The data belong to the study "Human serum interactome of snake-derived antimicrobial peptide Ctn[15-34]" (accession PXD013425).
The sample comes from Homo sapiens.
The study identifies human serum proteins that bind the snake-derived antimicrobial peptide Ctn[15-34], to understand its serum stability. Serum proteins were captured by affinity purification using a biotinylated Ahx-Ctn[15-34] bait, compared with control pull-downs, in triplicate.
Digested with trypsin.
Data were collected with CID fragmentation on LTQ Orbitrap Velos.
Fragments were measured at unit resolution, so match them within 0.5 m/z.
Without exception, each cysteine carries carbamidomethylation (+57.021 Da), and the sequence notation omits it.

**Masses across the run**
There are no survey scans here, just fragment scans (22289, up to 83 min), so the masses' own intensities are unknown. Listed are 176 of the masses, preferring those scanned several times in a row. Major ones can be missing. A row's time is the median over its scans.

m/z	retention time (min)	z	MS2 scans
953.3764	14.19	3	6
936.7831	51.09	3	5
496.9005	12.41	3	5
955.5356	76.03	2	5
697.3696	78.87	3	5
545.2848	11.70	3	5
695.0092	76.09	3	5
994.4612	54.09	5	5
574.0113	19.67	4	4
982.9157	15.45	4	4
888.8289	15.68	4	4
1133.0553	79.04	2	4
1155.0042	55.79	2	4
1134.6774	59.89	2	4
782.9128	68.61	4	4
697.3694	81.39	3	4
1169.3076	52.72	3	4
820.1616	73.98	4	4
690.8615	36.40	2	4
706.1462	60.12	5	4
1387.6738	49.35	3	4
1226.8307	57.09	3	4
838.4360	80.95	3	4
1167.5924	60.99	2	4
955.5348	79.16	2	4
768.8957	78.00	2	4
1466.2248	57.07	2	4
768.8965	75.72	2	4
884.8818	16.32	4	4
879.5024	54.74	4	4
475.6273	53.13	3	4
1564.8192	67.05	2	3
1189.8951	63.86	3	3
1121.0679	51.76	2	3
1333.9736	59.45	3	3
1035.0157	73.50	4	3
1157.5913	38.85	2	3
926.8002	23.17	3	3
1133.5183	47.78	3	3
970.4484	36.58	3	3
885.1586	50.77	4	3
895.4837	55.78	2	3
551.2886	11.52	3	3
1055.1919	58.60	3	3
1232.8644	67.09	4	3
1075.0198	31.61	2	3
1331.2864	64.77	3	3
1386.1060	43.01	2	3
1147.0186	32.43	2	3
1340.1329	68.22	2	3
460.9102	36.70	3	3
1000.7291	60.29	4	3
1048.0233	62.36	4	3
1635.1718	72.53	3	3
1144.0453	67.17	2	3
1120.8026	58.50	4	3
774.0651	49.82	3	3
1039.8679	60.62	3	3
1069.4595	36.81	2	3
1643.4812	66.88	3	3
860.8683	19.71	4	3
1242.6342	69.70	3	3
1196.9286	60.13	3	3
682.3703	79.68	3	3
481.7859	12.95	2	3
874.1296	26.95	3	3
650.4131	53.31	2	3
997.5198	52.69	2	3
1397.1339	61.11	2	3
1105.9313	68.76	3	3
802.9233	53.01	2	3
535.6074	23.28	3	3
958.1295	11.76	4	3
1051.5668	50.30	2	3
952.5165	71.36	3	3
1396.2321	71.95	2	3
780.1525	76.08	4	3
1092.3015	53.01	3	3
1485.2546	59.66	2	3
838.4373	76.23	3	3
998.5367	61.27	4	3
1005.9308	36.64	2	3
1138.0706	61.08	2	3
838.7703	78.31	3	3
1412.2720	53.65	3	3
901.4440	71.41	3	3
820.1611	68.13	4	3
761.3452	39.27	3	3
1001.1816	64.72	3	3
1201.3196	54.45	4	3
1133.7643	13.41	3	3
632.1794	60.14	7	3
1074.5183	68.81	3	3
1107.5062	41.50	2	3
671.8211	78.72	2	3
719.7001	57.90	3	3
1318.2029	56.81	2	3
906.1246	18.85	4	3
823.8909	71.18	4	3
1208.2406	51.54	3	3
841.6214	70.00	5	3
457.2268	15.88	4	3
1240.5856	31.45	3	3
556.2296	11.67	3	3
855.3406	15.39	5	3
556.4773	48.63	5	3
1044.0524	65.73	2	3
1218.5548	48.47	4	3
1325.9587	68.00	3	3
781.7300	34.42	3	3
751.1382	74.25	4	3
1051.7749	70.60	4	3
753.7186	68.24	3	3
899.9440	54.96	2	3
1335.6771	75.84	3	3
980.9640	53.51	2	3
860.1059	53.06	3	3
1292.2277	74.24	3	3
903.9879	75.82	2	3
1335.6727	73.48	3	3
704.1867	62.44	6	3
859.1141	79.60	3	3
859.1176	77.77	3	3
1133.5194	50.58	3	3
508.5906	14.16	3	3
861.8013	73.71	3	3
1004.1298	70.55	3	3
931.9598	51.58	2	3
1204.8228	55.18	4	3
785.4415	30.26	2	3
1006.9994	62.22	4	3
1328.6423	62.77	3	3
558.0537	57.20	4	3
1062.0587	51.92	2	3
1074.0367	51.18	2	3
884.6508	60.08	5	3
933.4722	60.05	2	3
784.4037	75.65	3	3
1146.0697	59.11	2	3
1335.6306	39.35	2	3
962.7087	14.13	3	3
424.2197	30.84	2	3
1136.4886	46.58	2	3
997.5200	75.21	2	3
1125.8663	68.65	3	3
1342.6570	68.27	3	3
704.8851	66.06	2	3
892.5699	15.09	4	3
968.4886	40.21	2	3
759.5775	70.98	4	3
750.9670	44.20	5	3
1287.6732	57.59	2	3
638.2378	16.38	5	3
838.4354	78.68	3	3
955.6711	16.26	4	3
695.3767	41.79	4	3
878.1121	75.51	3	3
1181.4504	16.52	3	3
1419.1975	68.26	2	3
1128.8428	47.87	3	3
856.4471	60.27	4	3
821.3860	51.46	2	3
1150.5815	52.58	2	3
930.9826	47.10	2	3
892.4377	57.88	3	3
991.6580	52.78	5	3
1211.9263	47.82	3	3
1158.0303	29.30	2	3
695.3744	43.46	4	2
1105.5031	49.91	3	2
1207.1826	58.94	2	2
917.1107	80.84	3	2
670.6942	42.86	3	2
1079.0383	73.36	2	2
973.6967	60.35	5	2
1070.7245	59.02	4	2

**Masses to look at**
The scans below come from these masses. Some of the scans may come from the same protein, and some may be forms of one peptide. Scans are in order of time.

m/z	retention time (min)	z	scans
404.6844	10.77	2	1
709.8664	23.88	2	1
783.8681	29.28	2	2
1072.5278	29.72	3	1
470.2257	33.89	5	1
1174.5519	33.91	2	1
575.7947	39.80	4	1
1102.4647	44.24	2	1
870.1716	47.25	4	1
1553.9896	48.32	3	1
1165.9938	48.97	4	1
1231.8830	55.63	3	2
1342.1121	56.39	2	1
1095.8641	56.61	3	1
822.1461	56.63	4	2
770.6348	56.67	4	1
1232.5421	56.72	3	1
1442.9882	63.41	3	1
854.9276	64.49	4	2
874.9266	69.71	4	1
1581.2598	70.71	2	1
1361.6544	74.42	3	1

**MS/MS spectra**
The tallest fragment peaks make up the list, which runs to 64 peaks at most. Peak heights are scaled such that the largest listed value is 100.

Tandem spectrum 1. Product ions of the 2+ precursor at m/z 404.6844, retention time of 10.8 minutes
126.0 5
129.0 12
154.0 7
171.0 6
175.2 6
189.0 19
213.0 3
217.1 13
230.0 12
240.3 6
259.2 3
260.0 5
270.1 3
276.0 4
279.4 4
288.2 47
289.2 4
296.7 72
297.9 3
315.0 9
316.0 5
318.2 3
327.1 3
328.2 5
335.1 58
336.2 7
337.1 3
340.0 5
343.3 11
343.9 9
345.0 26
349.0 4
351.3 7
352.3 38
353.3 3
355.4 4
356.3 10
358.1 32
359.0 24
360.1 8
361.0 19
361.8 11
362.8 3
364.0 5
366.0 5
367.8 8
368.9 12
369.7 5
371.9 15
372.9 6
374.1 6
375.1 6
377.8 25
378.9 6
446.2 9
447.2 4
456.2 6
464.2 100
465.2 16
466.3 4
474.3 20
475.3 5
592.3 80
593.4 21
Fragment matches:
y2 +IR: 288.2
y4 +EG: 474.3
b3 +SSC: 335.1
b4 +E: 464.2
y4-H2O: 456.2
b4-H2O: 446.2
b4 iso1: 465.2
y4 iso1: 475.3
Top candidate: SSCEGIR
P(correct): 0.90

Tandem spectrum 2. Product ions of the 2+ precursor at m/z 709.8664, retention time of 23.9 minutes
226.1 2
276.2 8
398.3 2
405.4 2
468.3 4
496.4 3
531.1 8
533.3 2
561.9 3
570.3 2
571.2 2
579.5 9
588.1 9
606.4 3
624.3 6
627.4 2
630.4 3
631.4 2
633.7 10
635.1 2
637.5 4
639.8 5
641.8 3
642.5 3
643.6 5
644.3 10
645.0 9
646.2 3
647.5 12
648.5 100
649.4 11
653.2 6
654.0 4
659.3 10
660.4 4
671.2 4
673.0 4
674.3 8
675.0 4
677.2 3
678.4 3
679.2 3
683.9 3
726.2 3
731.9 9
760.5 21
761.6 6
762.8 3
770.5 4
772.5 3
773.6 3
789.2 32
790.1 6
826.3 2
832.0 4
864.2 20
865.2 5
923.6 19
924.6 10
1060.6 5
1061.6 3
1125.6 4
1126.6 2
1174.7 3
Fragment matches:
y2 +TR: 276.2
y3 +E: 405.4
y4 +K: 533.3
y5 +N: 647.5
y6 +I: 760.5
y7 +Y: 923.6
y8 +H: 1060.6
y9 +N: 1174.7
y9^2: 588.1
b4: 496.4
b5 +Y: 659.3
b6 +I: 772.5
y5-NH3: 630.4
b9-H2O: 1125.6
a4: 468.3
b5 iso1: 660.4
y6 iso1: 761.6
y7 iso1: 924.6
y8 iso1: 1061.6
Top candidate: LMNHYINKETR
P(correct): 0.99

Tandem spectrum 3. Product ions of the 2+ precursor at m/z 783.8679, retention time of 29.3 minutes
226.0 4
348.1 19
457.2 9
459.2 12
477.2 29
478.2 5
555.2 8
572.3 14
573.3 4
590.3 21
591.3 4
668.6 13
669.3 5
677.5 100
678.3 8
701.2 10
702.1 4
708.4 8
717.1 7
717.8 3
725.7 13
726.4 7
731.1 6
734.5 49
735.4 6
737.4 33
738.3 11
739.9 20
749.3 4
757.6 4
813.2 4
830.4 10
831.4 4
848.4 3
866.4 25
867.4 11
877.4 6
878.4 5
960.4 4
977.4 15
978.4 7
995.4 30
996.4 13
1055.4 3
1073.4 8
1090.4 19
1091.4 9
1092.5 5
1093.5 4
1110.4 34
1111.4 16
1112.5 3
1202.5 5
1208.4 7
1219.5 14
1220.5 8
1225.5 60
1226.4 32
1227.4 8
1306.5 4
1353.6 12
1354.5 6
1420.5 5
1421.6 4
Fragment matches:
y3 +SNK: 348.1
y4 +E: 477.2
y5 +I: 590.3
y6 +F: 737.4
y7 +E: 866.4
y8 +E: 995.4
y9 +D: 1110.4
y10 +D: 1225.5
y11 +K: 1353.6
y11^2: 677.5
y12^2 +N: 734.5
b4: 457.2
b5 +D: 572.3
b6 +E: 701.2
b7 +E: 830.4
b8 +F: 977.4
b9 +I: 1090.4
b10 +E: 1219.5
b11 +S: 1306.5
b12 +N: 1420.5
y4-H2O: 459.2
y7-H2O: 848.4
y10-NH3: 1208.4
b5-NH3: 555.2
b7-NH3: 813.2
b8-NH3: 960.4
b9-NH3: 1073.4
b10-NH3: 1202.5
y4 iso1: 478.2
y5 iso1: 591.3
b6 iso1: 702.1
y6 iso1: 738.3
b7 iso1: 831.4
y7 iso1: 867.4
y8 iso1: 996.4
b9 iso1: 1091.4
y9 iso1: 1111.4
b10 iso1: 1220.5
y10 iso1: 1226.4
y11 iso1: 1354.5
b12 iso1: 1421.6
Top candidate: VNKDDEEFIESNK
P(correct): 0.99

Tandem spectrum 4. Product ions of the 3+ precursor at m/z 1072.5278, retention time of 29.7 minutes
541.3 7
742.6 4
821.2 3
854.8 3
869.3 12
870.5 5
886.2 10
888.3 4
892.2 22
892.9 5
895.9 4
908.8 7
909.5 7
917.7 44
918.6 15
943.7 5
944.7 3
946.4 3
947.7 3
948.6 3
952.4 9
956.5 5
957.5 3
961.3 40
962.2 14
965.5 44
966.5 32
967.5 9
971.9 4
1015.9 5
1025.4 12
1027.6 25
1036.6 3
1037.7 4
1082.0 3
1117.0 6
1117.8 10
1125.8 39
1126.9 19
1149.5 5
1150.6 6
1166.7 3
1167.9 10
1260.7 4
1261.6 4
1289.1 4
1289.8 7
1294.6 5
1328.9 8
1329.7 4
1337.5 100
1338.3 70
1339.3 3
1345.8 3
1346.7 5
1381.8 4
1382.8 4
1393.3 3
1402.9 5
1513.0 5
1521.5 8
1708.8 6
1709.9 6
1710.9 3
Fragment matches:
y4: 541.3
y8: 965.5
y15^2: 869.3
y16^2 +P: 917.7
y17^2 +S: 961.3
y19^2 +LK: 1082.0
y20^2 +A: 1117.8
y21^2 +T: 1167.9
y23^2 +GQ: 1260.7
y24^2 +G: 1289.1
y25^2 +P: 1337.5
y25^3: 892.2
b12: 1166.7
b13 +K: 1294.6
b14 +S: 1381.8
b19^2: 946.4
b22^2 +SR[Deamidated]D: 1125.8
b29^2: 1521.5
y17-H2O^2: 952.4
y25-H2O^3: 886.2
b12-NH3: 1149.5
y18^2 or a11: 1025.4
y8 iso1: 966.5
b14 iso1: 1382.8
Top candidate: LGNQEPGGQTALKSPPGVCSR[Deamidated]DPTPEQTHR
P(correct): 0.40
Alternatives: LGNQEPGGQTALKSPPGVCSRDPTPEQ[Deamidated]THR (0.20); LGNQEPGGQTALKSPPGVCSRDPTPEQTHR isolated at M+1 (0.15)

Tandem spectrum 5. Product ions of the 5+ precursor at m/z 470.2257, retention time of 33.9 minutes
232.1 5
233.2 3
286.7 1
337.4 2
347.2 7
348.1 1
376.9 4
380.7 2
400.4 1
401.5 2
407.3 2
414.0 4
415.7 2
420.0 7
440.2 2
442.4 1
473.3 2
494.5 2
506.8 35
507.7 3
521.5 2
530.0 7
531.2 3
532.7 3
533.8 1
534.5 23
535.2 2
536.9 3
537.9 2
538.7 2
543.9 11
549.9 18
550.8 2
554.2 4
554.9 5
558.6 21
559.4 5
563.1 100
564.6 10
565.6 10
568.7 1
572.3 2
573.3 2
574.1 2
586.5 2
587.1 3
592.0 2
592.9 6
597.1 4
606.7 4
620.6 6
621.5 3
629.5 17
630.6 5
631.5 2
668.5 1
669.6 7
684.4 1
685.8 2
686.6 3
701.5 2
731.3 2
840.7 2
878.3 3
Fragment matches:
y2 +GR: 232.1
y3 +N[Deamidated]: 347.2
y10^2: 564.6
y11^2 +E: 629.5
y12^2 +I: 685.8
y13^3 +F: 506.8
y14^3 +E: 549.9
b5-H2O: 554.2
Top candidate: VNKDDEEFIESNKMHAIN[Deamidated]GR
P(correct): 0.98

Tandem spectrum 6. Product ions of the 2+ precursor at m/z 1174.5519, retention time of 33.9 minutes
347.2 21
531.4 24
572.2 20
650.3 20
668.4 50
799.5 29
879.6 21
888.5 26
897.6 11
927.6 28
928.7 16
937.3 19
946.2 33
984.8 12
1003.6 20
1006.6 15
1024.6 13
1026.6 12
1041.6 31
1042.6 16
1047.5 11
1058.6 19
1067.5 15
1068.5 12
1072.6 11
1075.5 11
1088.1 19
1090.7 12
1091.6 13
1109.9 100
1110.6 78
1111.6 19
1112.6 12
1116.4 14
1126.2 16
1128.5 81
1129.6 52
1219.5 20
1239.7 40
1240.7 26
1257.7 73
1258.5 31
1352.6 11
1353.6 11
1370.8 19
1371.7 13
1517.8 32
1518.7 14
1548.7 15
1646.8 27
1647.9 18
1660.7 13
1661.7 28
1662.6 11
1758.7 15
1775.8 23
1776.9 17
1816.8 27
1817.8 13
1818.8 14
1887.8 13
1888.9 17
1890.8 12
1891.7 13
Fragment matches:
y3 +N[Deamidated]GR: 347.2
y5 +AI: 531.4
y6 +H: 668.4
y7 +M: 799.5
y8 +K: 927.6
y9 +N: 1041.6
y10 +S: 1128.5
y11 +E: 1257.7
y12 +I: 1370.8
y13 +F: 1517.8
y14 +E: 1646.8
y15 +E: 1775.8
y15^2: 888.5
y16 +D: 1890.8
y16^2: 946.2
y17^2 +D: 1003.6
y18^2 +K: 1067.5
b5: 572.2
b9: 1090.7
b10 +E: 1219.5
b13 +SNK: 1548.7
b15 +MH: 1816.8
b16 +A: 1887.8
y6-H2O: 650.3
y9-NH3: 1024.6
b9-H2O: 1072.6
b14-H2O: 1661.7
b18^2 or y18-H2O^2: 1058.6
y8 iso1: 928.7
y9 iso1: 1042.6
y10 iso1: 1129.6
y11 iso1: 1258.5
y12 iso1: 1371.7
y13 iso1: 1518.7
y14 iso1: 1647.9
b14-H2O iso1: 1662.6
y15 iso1: 1776.9
b15 iso1: 1817.8
b16 iso1: 1888.9
y16 iso1: 1891.7
Top candidate: VNKDDEEFIESNKMHAIN[Deamidated]GR isolated at M+1
P(correct): 0.90

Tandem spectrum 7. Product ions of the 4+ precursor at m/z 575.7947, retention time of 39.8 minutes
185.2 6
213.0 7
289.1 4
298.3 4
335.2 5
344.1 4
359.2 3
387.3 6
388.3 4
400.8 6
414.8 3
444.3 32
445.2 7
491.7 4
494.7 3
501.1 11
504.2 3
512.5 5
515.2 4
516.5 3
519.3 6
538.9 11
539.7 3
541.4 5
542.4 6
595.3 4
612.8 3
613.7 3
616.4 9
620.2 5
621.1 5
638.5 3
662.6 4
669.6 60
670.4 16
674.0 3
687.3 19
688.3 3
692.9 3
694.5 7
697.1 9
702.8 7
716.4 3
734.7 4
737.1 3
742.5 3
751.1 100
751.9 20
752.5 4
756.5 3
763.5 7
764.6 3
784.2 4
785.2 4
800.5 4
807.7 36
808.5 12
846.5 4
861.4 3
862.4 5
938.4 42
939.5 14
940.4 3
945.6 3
Fragment matches:
y3 +PDR: 387.3
y4 +G: 444.3
y6 +QN[Deamidated]: 687.3
y7 +L: 800.5
b5: 541.4
b12^2: 669.6
b13^2 +Y: 751.1
b13^3: 501.1
b14^2 +L: 807.7
y9^2 or b14^3: 538.9
y4 iso1: 445.2
y6 iso1: 688.3
Top candidate: KLISVDTEHSNIYLQN[Deamidated]GPDR
P(correct): 0.95

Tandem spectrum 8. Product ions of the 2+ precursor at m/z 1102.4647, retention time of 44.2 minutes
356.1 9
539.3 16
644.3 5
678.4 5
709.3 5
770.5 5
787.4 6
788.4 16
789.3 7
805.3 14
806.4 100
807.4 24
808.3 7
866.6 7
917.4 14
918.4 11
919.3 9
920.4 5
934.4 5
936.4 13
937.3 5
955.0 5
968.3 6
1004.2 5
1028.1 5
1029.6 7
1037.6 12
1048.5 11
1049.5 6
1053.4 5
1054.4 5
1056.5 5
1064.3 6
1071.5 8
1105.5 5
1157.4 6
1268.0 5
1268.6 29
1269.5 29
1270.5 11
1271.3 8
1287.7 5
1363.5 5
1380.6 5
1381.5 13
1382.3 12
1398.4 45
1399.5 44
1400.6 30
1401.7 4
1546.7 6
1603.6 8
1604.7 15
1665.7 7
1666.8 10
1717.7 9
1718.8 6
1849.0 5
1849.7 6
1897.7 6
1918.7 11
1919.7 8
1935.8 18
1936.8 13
Fragment matches:
y4: 539.3
y6 +GL: 709.3
y7 +P: 806.4
y8 +Q: 934.4
y9 +N: 1048.5
y10 +G: 1105.5
y11 +Y: 1268.6
y13 +FM: 1546.7
y14 +G: 1603.6
y15 +N: 1717.7
y17 +SM: 1935.8
y17^2: 968.3
b3 +MHS: 356.1
b7: 805.3
b8 +M: 936.4
b12: 1398.4
b15 +PGL: 1665.7
b17 +TM: 1897.7
y8-NH3: 917.4
y17-NH3: 1918.7
y18-H2O^2: 1028.1
b7-H2O: 787.4
b12-H2O: 1380.6
b12-NH3: 1381.5
a9: 1071.5
b7-NH3 or y7-H2O: 788.4
y7 iso1: 807.4
b8 iso1: 937.3
y9 iso1: 1049.5
y11 iso1: 1269.5
b12-NH3 iso1: 1382.3
y15 iso1: 1718.8
y17-NH3 iso1: 1919.7
y17 iso1: 1936.8
Top candidate: MHSMNGFMYGNQPGLTMCK
P(correct): 0.99

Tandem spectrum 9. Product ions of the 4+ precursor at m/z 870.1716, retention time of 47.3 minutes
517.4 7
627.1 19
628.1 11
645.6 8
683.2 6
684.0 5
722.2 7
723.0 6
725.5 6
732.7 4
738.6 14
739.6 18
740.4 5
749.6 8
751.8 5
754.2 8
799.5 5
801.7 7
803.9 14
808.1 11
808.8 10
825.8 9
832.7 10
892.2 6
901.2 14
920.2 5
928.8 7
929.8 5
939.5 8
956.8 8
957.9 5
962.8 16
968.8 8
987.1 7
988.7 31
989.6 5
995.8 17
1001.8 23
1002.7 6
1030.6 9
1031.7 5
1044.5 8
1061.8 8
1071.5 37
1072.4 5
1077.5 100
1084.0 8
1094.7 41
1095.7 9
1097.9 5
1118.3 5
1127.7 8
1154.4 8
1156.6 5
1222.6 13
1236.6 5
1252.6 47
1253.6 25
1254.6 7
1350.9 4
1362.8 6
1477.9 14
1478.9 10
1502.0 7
Fragment matches: -
Top candidate: unassigned

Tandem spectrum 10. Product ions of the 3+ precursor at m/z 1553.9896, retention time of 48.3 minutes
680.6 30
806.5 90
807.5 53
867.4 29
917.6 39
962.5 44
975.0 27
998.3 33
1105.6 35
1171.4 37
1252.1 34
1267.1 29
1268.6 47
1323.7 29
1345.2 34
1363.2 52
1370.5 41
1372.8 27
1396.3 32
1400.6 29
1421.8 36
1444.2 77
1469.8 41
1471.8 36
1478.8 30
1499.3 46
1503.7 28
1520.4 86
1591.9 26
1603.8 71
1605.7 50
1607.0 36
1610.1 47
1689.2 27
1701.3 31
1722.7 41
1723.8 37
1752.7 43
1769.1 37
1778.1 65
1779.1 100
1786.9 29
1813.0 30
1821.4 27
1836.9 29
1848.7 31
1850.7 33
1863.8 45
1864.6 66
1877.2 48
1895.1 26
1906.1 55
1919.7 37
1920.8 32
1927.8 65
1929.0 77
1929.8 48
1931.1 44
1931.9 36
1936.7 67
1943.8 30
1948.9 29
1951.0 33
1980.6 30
Against scan 8, this peptide measures about 2456.03 Da heavier. The peaks in common include that scan's y7, y10, y11 and y14.
Fragment matches:
y7: 806.5
y10 +GNQ: 1105.6
y11 +Y: 1268.6
y14 +GFM: 1603.8
y17 +SMN[Deamidated]: 1936.7
y24^2: 1396.3
y25^2 +F: 1469.8
y27^2 +ED: 1591.9
y33^2: 1948.9
y35^3 +PD: 1370.5
b13: 1478.8
b15 +ED: 1722.7
b25^2: 1471.8
b32^2: 1863.8
b33^2 +Q: 1927.8
y30^2 or b30^2: 1778.1
y7 iso1: 807.5
b15 iso1: 1723.8
Top candidate: MFTTAPDQVDKEDEDFQESNKMHSMN[Deamidated]GFMYGNQPGLTMCK
P(correct): 0.80
Alternatives: MFTTAPDQVDKEDEDFQ[Deamidated]ESNKMHSMNGFMYGNQPGLTMCK (0.05)
Positional isomers that this scan does not fully resolve.

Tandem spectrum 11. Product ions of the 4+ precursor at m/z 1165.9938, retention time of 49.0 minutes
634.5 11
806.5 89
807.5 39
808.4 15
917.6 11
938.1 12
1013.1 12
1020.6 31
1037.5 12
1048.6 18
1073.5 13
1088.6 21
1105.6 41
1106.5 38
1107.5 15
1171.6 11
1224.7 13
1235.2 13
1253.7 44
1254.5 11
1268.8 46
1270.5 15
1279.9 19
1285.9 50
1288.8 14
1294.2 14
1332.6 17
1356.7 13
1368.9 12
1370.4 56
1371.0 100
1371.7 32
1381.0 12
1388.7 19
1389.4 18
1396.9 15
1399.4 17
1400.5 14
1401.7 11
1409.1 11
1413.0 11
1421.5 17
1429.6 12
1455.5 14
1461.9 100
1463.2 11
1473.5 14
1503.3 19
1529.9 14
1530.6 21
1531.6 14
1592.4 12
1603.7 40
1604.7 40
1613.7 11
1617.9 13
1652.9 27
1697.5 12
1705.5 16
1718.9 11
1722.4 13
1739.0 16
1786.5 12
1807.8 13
Fragment matches:
y7: 806.5
y9 +NQ: 1048.6
y10 +G: 1105.6
y11 +Y: 1268.8
y14 +GFM: 1603.7
y15 +N[Deamidated]: 1718.9
y18^2 +HSM: 1037.5
y21^2 +N[Deamidated]KM: 1224.7
y23^2 +ES: 1332.6
y24^2 +Q: 1396.9
y27^2 +EDF: 1592.4
y35^3: 1371.0
y38^3 +TTA: 1461.9
b26^2: 1529.9
b26^3: 1020.6
b29^2 +GFM: 1697.5
b25-H2O^2: 1463.2
b33^3 or b22-H2O^2: 1285.9
y7 iso1: 807.5
y14 iso1: 1604.7
Top candidate: MFTTAPDQVDKEDEDFQESN[Deamidated]KMHSMN[Deamidated]GFMYGNQPGLTMCK
P(correct): 0.50
Alternatives: MFTTAPDQVDKEDEDFQESNKMHSMN[Deamidated]GFMYGNQPGLTMCK isolated at M+1 (0.25)
A deamidated peptide is hard to tell from a heavier isotope of the unmodified one.

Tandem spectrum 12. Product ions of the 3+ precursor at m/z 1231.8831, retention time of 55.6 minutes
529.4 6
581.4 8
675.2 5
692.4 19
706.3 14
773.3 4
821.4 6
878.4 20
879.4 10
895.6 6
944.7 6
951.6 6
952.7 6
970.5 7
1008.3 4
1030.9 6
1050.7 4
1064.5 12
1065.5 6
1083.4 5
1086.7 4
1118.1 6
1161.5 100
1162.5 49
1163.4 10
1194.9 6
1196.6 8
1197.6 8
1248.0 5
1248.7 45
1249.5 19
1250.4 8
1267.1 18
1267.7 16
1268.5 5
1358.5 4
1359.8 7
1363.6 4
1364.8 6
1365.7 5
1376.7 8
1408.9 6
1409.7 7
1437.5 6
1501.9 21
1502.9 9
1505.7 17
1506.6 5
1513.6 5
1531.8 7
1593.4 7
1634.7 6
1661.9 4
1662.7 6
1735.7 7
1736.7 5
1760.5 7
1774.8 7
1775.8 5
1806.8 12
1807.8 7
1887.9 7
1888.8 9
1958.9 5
Fragment matches:
y6: 706.3
y7 +D: 821.4
y8 +G: 878.4
y10 +GE: 1064.5
y11 +P: 1161.5
y11^2: 581.4
y12 +S: 1248.7
y13 +Q: 1376.7
y14 +E: 1505.7
y15 +E: 1634.7
y16 +T: 1735.7
y17 +A: 1806.8
y27^2: 1501.9
b5: 529.4
b6 +Y: 692.4
b14: 1661.9
b15 +L: 1774.8
b16 +L: 1887.9
b16^2: 944.7
b17 +A: 1958.9
b22^2: 1267.1
b25^2 +PGE: 1408.9
b32^2: 1760.5
y13-H2O: 1358.5
b13-NH3: 1513.6
y8 iso1: 879.4
y10 iso1: 1065.5
y11 iso1: 1162.5
y14 iso1: 1506.6
y16 iso1: 1736.7
b15 iso1: 1775.8
y17 iso1: 1807.8
b16 iso1: 1888.8
Top candidate: ADDKVYPGEQYTYMLLATEEQSPGEGDGNCVTR
P(correct): 0.99

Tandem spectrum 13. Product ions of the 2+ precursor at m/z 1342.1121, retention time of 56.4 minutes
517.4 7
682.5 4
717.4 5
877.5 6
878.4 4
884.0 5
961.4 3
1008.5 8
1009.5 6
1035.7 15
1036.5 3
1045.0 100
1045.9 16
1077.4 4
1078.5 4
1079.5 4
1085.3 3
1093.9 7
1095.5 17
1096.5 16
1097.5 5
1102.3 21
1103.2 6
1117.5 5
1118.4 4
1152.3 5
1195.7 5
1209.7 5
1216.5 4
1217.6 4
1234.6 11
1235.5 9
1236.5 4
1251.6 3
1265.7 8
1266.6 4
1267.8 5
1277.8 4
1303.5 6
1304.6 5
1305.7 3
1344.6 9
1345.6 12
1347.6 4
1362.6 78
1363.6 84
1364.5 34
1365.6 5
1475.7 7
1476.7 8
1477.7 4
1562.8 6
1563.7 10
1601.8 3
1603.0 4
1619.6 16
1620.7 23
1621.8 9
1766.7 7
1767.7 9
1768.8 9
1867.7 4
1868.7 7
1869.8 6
Fragment matches:
y4: 517.4
y6 +AE: 717.4
y7 +C: 877.5
y8 +M: 1008.5
y9 +S: 1095.5
y11 +GL: 1265.7
y12 +P: 1362.6
y14 +SL: 1562.8
y15 +G: 1619.6
y16^2 +F: 884.0
y20^2: 1102.3
y9-H2O: 1077.4
y9-NH3: 1078.5
y12-H2O: 1344.6
y12-NH3: 1345.6
y15-H2O: 1601.8
y19-H2O^2: 1035.7
b12-H2O: 1303.5
y7 iso1: 878.4
y8 iso1: 1009.5
y11 iso1: 1266.6
Top candidate: MYSVN[Deamidated]GYTFGSLPGLSMCAEDRVK
P(correct): 0.45

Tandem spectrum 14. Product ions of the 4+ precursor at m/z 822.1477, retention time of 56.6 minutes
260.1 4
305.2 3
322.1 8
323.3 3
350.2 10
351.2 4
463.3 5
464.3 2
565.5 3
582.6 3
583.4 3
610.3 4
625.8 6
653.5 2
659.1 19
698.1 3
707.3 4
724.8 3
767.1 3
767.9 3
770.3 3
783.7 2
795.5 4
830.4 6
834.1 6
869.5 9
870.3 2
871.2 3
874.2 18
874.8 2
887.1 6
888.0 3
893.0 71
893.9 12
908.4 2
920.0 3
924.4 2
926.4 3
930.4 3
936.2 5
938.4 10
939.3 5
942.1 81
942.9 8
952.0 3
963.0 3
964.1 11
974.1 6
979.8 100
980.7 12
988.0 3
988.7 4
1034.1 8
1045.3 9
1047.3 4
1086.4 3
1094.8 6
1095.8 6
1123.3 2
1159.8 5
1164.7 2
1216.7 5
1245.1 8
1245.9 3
Fragment matches:
y6: 795.5
y10: 1164.7
y14^2: 834.1
y15^2 +A: 869.5
y16^2 +H: 938.4
y17^3 +V: 659.1
y18^2 +D: 1045.3
y19^2 +V: 1094.8
y23^3: 874.2
y24^3 +G: 893.0
y25^3 +F: 942.1
y27^3 +YL: 1034.1
b2 +WY: 350.2
b3 +L: 463.3
b4 +F: 610.3
a2: 322.1
y8 or y26^3: 979.8
Top candidate: WYLFGMGNEVDVHAAFFHGQALTNKNYR
P(correct): 0.99

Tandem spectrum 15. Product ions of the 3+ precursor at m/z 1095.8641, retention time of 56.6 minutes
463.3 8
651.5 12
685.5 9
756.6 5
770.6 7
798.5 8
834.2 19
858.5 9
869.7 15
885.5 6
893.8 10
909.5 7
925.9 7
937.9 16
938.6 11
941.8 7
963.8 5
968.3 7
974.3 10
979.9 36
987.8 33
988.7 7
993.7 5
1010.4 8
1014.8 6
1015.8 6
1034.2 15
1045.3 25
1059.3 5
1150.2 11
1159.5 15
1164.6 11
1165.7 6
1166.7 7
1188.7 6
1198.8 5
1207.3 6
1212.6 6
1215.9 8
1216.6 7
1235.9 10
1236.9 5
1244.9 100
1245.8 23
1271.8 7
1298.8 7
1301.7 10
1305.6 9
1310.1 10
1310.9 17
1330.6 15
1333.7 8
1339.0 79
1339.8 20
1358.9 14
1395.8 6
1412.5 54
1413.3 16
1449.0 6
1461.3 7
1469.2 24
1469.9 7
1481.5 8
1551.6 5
The same neutral mass as scan 14, in a different charge state and at about the same time. Shared peaks include scan 14's b3, y10, y14^2, y15^2, y16^2, y18^2 and y27^3.
Fragment matches:
y10: 1164.6
y11 +H: 1301.7
y11^2: 651.5
y14^2 +AFF: 834.2
y15^2 +A: 869.7
y16^2 +H: 937.9
y17^2 +V: 987.8
y18^2 +D: 1045.3
y20^2 +EV: 1159.5
y22^2 +GN: 1244.9
y23^2 +M: 1310.1
y24^2 +G: 1339.0
y25^2 +F: 1412.5
y26^2 +L: 1469.2
y27^3 +Y: 1034.2
b3 +WYL: 463.3
b6 +FGM: 798.5
y20-H2O^2: 1150.2
y22-H2O^2: 1235.9
y26^3 or y8: 979.9
y10 iso1: 1165.7
Top candidate: WYLFGMGNEVDVHAAFFHGQALTNKNYR
P(correct): 0.99

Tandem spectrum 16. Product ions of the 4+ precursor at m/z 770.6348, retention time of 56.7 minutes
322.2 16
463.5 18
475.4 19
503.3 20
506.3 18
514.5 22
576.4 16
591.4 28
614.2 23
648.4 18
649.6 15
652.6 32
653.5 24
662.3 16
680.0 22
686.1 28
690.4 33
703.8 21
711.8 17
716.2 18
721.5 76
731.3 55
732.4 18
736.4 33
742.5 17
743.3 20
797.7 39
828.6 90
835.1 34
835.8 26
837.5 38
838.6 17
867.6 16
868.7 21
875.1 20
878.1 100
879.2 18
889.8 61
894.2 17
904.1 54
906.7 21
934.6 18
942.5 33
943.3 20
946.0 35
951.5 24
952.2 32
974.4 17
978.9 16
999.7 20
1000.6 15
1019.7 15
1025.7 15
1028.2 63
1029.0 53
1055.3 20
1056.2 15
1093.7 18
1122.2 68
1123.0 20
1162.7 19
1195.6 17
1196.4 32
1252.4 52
Fragment matches:
y7: 731.3
y10 +FFH: 1162.7
y13^2 +HAA: 721.5
y14^3 +V: 514.5
y15^2 +D: 828.6
y16^2 +V: 878.1
y17^2 +E: 942.5
y18^2 +N: 999.7
y19^2 +G: 1028.2
y20^2 +M: 1093.7
y21^2 +G: 1122.2
y22^2 +F: 1195.6
y22^3: 797.7
y23^2 +L: 1252.4
y23^3: 835.1
y24^3 +Y: 889.8
b5: 690.4
b6 +F: 837.5
b8 +GM: 1025.7
b10 +GN: 1196.4
y4 or y13-H2O^3: 475.4
y7 iso1: 732.4
b6 iso1: 838.6
Top candidate: VKWYLFGMGNEVDVHAAFFHGQALTNK
P(correct): 0.99

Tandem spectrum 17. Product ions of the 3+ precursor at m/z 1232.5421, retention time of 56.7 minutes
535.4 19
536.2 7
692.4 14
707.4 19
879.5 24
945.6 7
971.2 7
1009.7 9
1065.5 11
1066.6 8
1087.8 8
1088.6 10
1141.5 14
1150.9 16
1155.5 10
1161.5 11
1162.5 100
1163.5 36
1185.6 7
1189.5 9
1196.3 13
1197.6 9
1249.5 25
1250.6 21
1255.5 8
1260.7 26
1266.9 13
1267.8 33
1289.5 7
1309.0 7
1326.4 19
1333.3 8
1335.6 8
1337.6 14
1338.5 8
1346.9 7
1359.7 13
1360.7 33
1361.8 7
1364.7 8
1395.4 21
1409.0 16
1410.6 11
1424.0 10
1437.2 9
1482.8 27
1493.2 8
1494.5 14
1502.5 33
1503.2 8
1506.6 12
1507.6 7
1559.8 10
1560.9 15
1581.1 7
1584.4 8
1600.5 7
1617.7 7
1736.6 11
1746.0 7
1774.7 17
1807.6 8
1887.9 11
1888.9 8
Fragment matches:
y4: 535.4
y6 +GN[Deamidated]: 707.4
y8 +GD: 879.5
y10 +GE: 1065.5
y11 +P: 1162.5
y12 +S: 1249.5
y14 +EQ: 1506.6
y16 +TE: 1736.6
y17 +A: 1807.6
y24^2: 1360.7
y27^2 +PGE: 1502.5
b6: 692.4
b15: 1774.7
b16 +L: 1887.9
b25^2: 1409.0
b26^2 +G: 1437.2
b29^2 +DGN[Deamidated]: 1581.1
y13-H2O: 1359.7
y15-H2O: 1617.7
y27-H2O^2: 1493.2
y31-H2O^2: 1746.0
b17-H2O^2: 971.2
b22^2 or b11: 1266.9
y4 iso1: 536.2
y10 iso1: 1066.6
y11 iso1: 1163.5
y12 iso1: 1250.6
y14 iso1: 1507.6
b16 iso1: 1888.9
Top candidate: ADDKVYPGEQYTYMLLATEEQSPGEGDGN[Deamidated]CVTR isolated at M+1
P(correct): 0.85

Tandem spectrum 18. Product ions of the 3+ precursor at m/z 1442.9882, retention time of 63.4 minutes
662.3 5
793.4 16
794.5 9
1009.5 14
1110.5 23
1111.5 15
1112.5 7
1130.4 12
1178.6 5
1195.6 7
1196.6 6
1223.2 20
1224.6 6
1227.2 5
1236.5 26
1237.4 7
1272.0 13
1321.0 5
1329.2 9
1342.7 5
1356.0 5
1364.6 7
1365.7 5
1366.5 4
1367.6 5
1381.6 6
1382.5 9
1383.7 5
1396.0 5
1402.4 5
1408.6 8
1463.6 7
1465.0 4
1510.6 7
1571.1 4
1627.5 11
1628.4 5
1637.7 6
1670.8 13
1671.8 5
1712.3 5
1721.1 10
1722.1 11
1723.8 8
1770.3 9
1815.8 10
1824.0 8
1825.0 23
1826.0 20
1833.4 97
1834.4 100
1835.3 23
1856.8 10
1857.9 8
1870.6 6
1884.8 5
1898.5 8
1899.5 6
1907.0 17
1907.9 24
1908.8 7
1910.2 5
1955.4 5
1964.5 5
Fragment matches: -
Top candidate: no confident match

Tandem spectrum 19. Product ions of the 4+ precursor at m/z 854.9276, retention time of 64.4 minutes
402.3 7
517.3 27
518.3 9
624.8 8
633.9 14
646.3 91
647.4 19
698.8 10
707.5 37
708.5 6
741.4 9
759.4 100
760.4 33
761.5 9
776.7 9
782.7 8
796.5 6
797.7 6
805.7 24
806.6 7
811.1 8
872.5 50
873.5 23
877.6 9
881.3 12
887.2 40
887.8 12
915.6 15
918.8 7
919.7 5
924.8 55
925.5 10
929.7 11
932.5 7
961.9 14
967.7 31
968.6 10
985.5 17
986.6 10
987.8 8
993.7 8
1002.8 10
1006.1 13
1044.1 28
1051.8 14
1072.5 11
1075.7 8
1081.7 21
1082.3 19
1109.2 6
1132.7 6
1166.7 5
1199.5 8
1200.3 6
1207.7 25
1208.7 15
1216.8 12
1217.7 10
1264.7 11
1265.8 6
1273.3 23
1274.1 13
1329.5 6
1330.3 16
Fragment matches:
y3 +NIR: 402.3
y4 +D: 517.3
y5 +E: 646.3
y6 +L: 759.4
y7 +L: 872.5
y8 +L: 985.5
y9 +S: 1072.5
y17^2: 1002.8
y19^2 +LF: 1132.7
b10^2: 633.9
b11^2 +F: 707.5
b15^2: 929.7
b17^2 +DE: 1051.8
b20^2 +NES: 1216.8
b21^2 +L: 1273.3
b22^2 +L: 1329.5
b22^3: 887.2
b23^3 +L: 924.8
b24^3 +E: 967.7
b25^3 +D: 1006.1
b26^3 +N: 1044.1
y6-H2O: 741.4
y17-H2O^2: 993.7
b20-H2O^2: 1207.7
y4 iso1: 518.3
y5 iso1: 647.4
y6 iso1: 760.4
y7 iso1: 873.5
y8 iso1: 986.6
Top candidate: QKDVDKEFYLFPTVFDENESLLLEDNIR
P(correct): 0.99

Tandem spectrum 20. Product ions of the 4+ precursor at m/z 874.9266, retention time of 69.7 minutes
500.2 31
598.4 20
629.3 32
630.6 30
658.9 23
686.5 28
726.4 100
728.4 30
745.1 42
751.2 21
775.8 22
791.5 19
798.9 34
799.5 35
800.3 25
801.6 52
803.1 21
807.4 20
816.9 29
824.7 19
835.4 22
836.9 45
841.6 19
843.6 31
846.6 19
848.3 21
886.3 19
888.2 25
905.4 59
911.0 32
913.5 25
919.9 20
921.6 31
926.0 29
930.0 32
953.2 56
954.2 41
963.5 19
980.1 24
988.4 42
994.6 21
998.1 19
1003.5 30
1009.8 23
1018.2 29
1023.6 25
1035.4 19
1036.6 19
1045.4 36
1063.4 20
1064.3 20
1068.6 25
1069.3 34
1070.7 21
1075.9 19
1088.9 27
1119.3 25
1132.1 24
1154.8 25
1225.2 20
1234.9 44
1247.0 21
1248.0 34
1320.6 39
Fragment matches: -
Top candidate: no peptide assigned

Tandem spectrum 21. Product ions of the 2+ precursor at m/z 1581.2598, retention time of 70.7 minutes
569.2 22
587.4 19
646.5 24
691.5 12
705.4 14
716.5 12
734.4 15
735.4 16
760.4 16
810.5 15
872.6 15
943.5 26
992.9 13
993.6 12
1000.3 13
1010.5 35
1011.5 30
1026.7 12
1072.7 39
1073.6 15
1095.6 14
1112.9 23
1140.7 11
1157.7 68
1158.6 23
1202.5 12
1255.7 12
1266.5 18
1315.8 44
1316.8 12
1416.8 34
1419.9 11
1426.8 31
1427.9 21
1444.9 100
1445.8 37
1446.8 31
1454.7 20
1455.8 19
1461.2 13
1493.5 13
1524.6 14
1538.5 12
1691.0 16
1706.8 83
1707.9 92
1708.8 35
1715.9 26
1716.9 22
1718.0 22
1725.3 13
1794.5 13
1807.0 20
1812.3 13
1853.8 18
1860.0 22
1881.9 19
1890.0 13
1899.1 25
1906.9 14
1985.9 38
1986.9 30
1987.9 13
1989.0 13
Fragment matches:
y6: 760.4
y9 +SLL: 1073.6
y10 +E: 1202.5
y12 +EN: 1445.8
y14 +FD: 1707.9
y15 +V: 1807.0
y23^2: 1416.8
b5: 587.4
b6 +F: 734.4
b8 +YL: 1010.5
b9 +F: 1157.7
b12 +PTV: 1454.7
b14 +FD: 1716.9
y16-H2O: 1890.0
b5-H2O: 569.2
b6-H2O: 716.5
b8-NH3: 993.6
b9-NH3: 1140.7
a12: 1426.8
b9 iso1: 1158.6
y12 iso1: 1446.8
b12 iso1: 1455.8
y14 iso1: 1708.8
b14 iso1: 1718.0
Top candidate: DVDKEFYLFPTVFDENESLLLEDN[Deamidated]IR
P(correct): 0.60
Alternatives: DVDKEFYLFPTVFDEN[Deamidated]ESLLLEDNIR (0.10)
Positional isomers that this scan does not fully resolve.

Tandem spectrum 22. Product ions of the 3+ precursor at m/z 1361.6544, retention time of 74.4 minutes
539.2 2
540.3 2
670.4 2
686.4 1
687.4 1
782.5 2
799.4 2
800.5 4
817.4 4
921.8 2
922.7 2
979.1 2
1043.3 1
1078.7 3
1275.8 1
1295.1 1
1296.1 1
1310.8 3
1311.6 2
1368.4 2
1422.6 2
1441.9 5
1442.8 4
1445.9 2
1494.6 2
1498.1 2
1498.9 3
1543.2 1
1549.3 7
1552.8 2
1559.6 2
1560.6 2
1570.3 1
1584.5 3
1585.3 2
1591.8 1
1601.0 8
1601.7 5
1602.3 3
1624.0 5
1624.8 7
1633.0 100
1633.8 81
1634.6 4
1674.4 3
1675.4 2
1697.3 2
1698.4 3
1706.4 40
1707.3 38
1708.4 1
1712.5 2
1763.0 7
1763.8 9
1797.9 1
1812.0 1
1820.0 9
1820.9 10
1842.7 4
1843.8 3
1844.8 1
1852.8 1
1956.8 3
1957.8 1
Fragment matches:
y15: 1842.7
y30^2: 1763.8
b7: 817.4
y28-H2O^2: 1624.8
y29-H2O^2: 1698.4
b7-H2O: 799.4
b7-NH3: 800.5
Top candidate: IDTINLFPATLFDAYMVAQ[Deamidated]N[Deamidated]PGEWM[Oxidation]LSCQNLNHLK
P(correct): 0.15
Alternatives: IDTINLFPATLFDAYMVAQ[Deamidated]NPGEWM[Oxidation]LSCQNLNHLK isolated at M+1 (0.10); IDTINLFPATLFDAYMVAQ[Deamidated]NPGEWM[Oxidation]LSCQNLN[Deamidated]HLK (0.05); IDTINLFPATLFDAYMVAQ[Deamidated]NPGEWM[Oxidation]LSCQN[Deamidated]LNHLK (0.05)

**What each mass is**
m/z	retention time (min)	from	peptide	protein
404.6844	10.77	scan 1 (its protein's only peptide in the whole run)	SSCEGIR	PLCE1 (rests on one peptide)
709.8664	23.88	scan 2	LMNHYINKETR	SERPINA10
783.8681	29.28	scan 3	VNKDDEEFIESNK	CP
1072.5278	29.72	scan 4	LGNQEPGGQTALKSPPGVCSR[Deamidated]DPTPEQTHR (only a guess)	SERPINF2, if the peptide is right
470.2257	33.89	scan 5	VNKDDEEFIESNKMHAIN[Deamidated]GR	CP
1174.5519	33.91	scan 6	VNKDDEEFIESNKMHAIN[Deamidated]GR isolated at M+1	CP
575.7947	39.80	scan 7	KLISVDTEHSNIYLQN[Deamidated]GPDR	CP
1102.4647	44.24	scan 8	MHSMNGFMYGNQPGLTMCK	CP
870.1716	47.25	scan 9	unassigned	-
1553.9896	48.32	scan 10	MFTTAPDQVDKEDEDFQESNKMHSMN[Deamidated]GFMYGNQPGLTMCK (site uncertain)	CP
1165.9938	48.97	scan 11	MFTTAPDQVDKEDEDFQESN[Deamidated]KMHSMN[Deamidated]GFMYGNQPGLTMCK (only a guess)	CP, if the peptide is right
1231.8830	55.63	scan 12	ADDKVYPGEQYTYMLLATEEQSPGEGDGNCVTR	CP
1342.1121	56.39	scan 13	MYSVN[Deamidated]GYTFGSLPGLSMCAEDRVK (only a guess)	CP, if the peptide is right
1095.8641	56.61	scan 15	WYLFGMGNEVDVHAAFFHGQALTNKNYR	CP
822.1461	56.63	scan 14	WYLFGMGNEVDVHAAFFHGQALTNKNYR	CP
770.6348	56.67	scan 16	VKWYLFGMGNEVDVHAAFFHGQALTNK	CP
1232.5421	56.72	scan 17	ADDKVYPGEQYTYMLLATEEQSPGEGDGN[Deamidated]CVTR isolated at M+1	CP
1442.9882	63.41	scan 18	unassigned	-
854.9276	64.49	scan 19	QKDVDKEFYLFPTVFDENESLLLEDNIR	CP
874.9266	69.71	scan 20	unassigned	-
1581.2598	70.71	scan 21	DVDKEFYLFPTVFDENESLLLEDN[Deamidated]IR (uncertain)	CP, if the peptide is right
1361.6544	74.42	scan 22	IDTINLFPATLFDAYMVAQ[Deamidated]N[Deamidated]PGEWM[Oxidation]LSCQNLNHLK (only a guess)	CP, if the peptide is right

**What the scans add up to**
- Scans 3, 5, 6, 7, 8, 10, 12, 14, 15, 16, 17 and 19: 9 peptides of Ceruloplasmin (CP, P00450). These scans cover residues 43-62, 145-177, 281-310, 571-638 and 945-964 of its 1065 residues. Scans 11, 13, 21 and 22 may belong here too.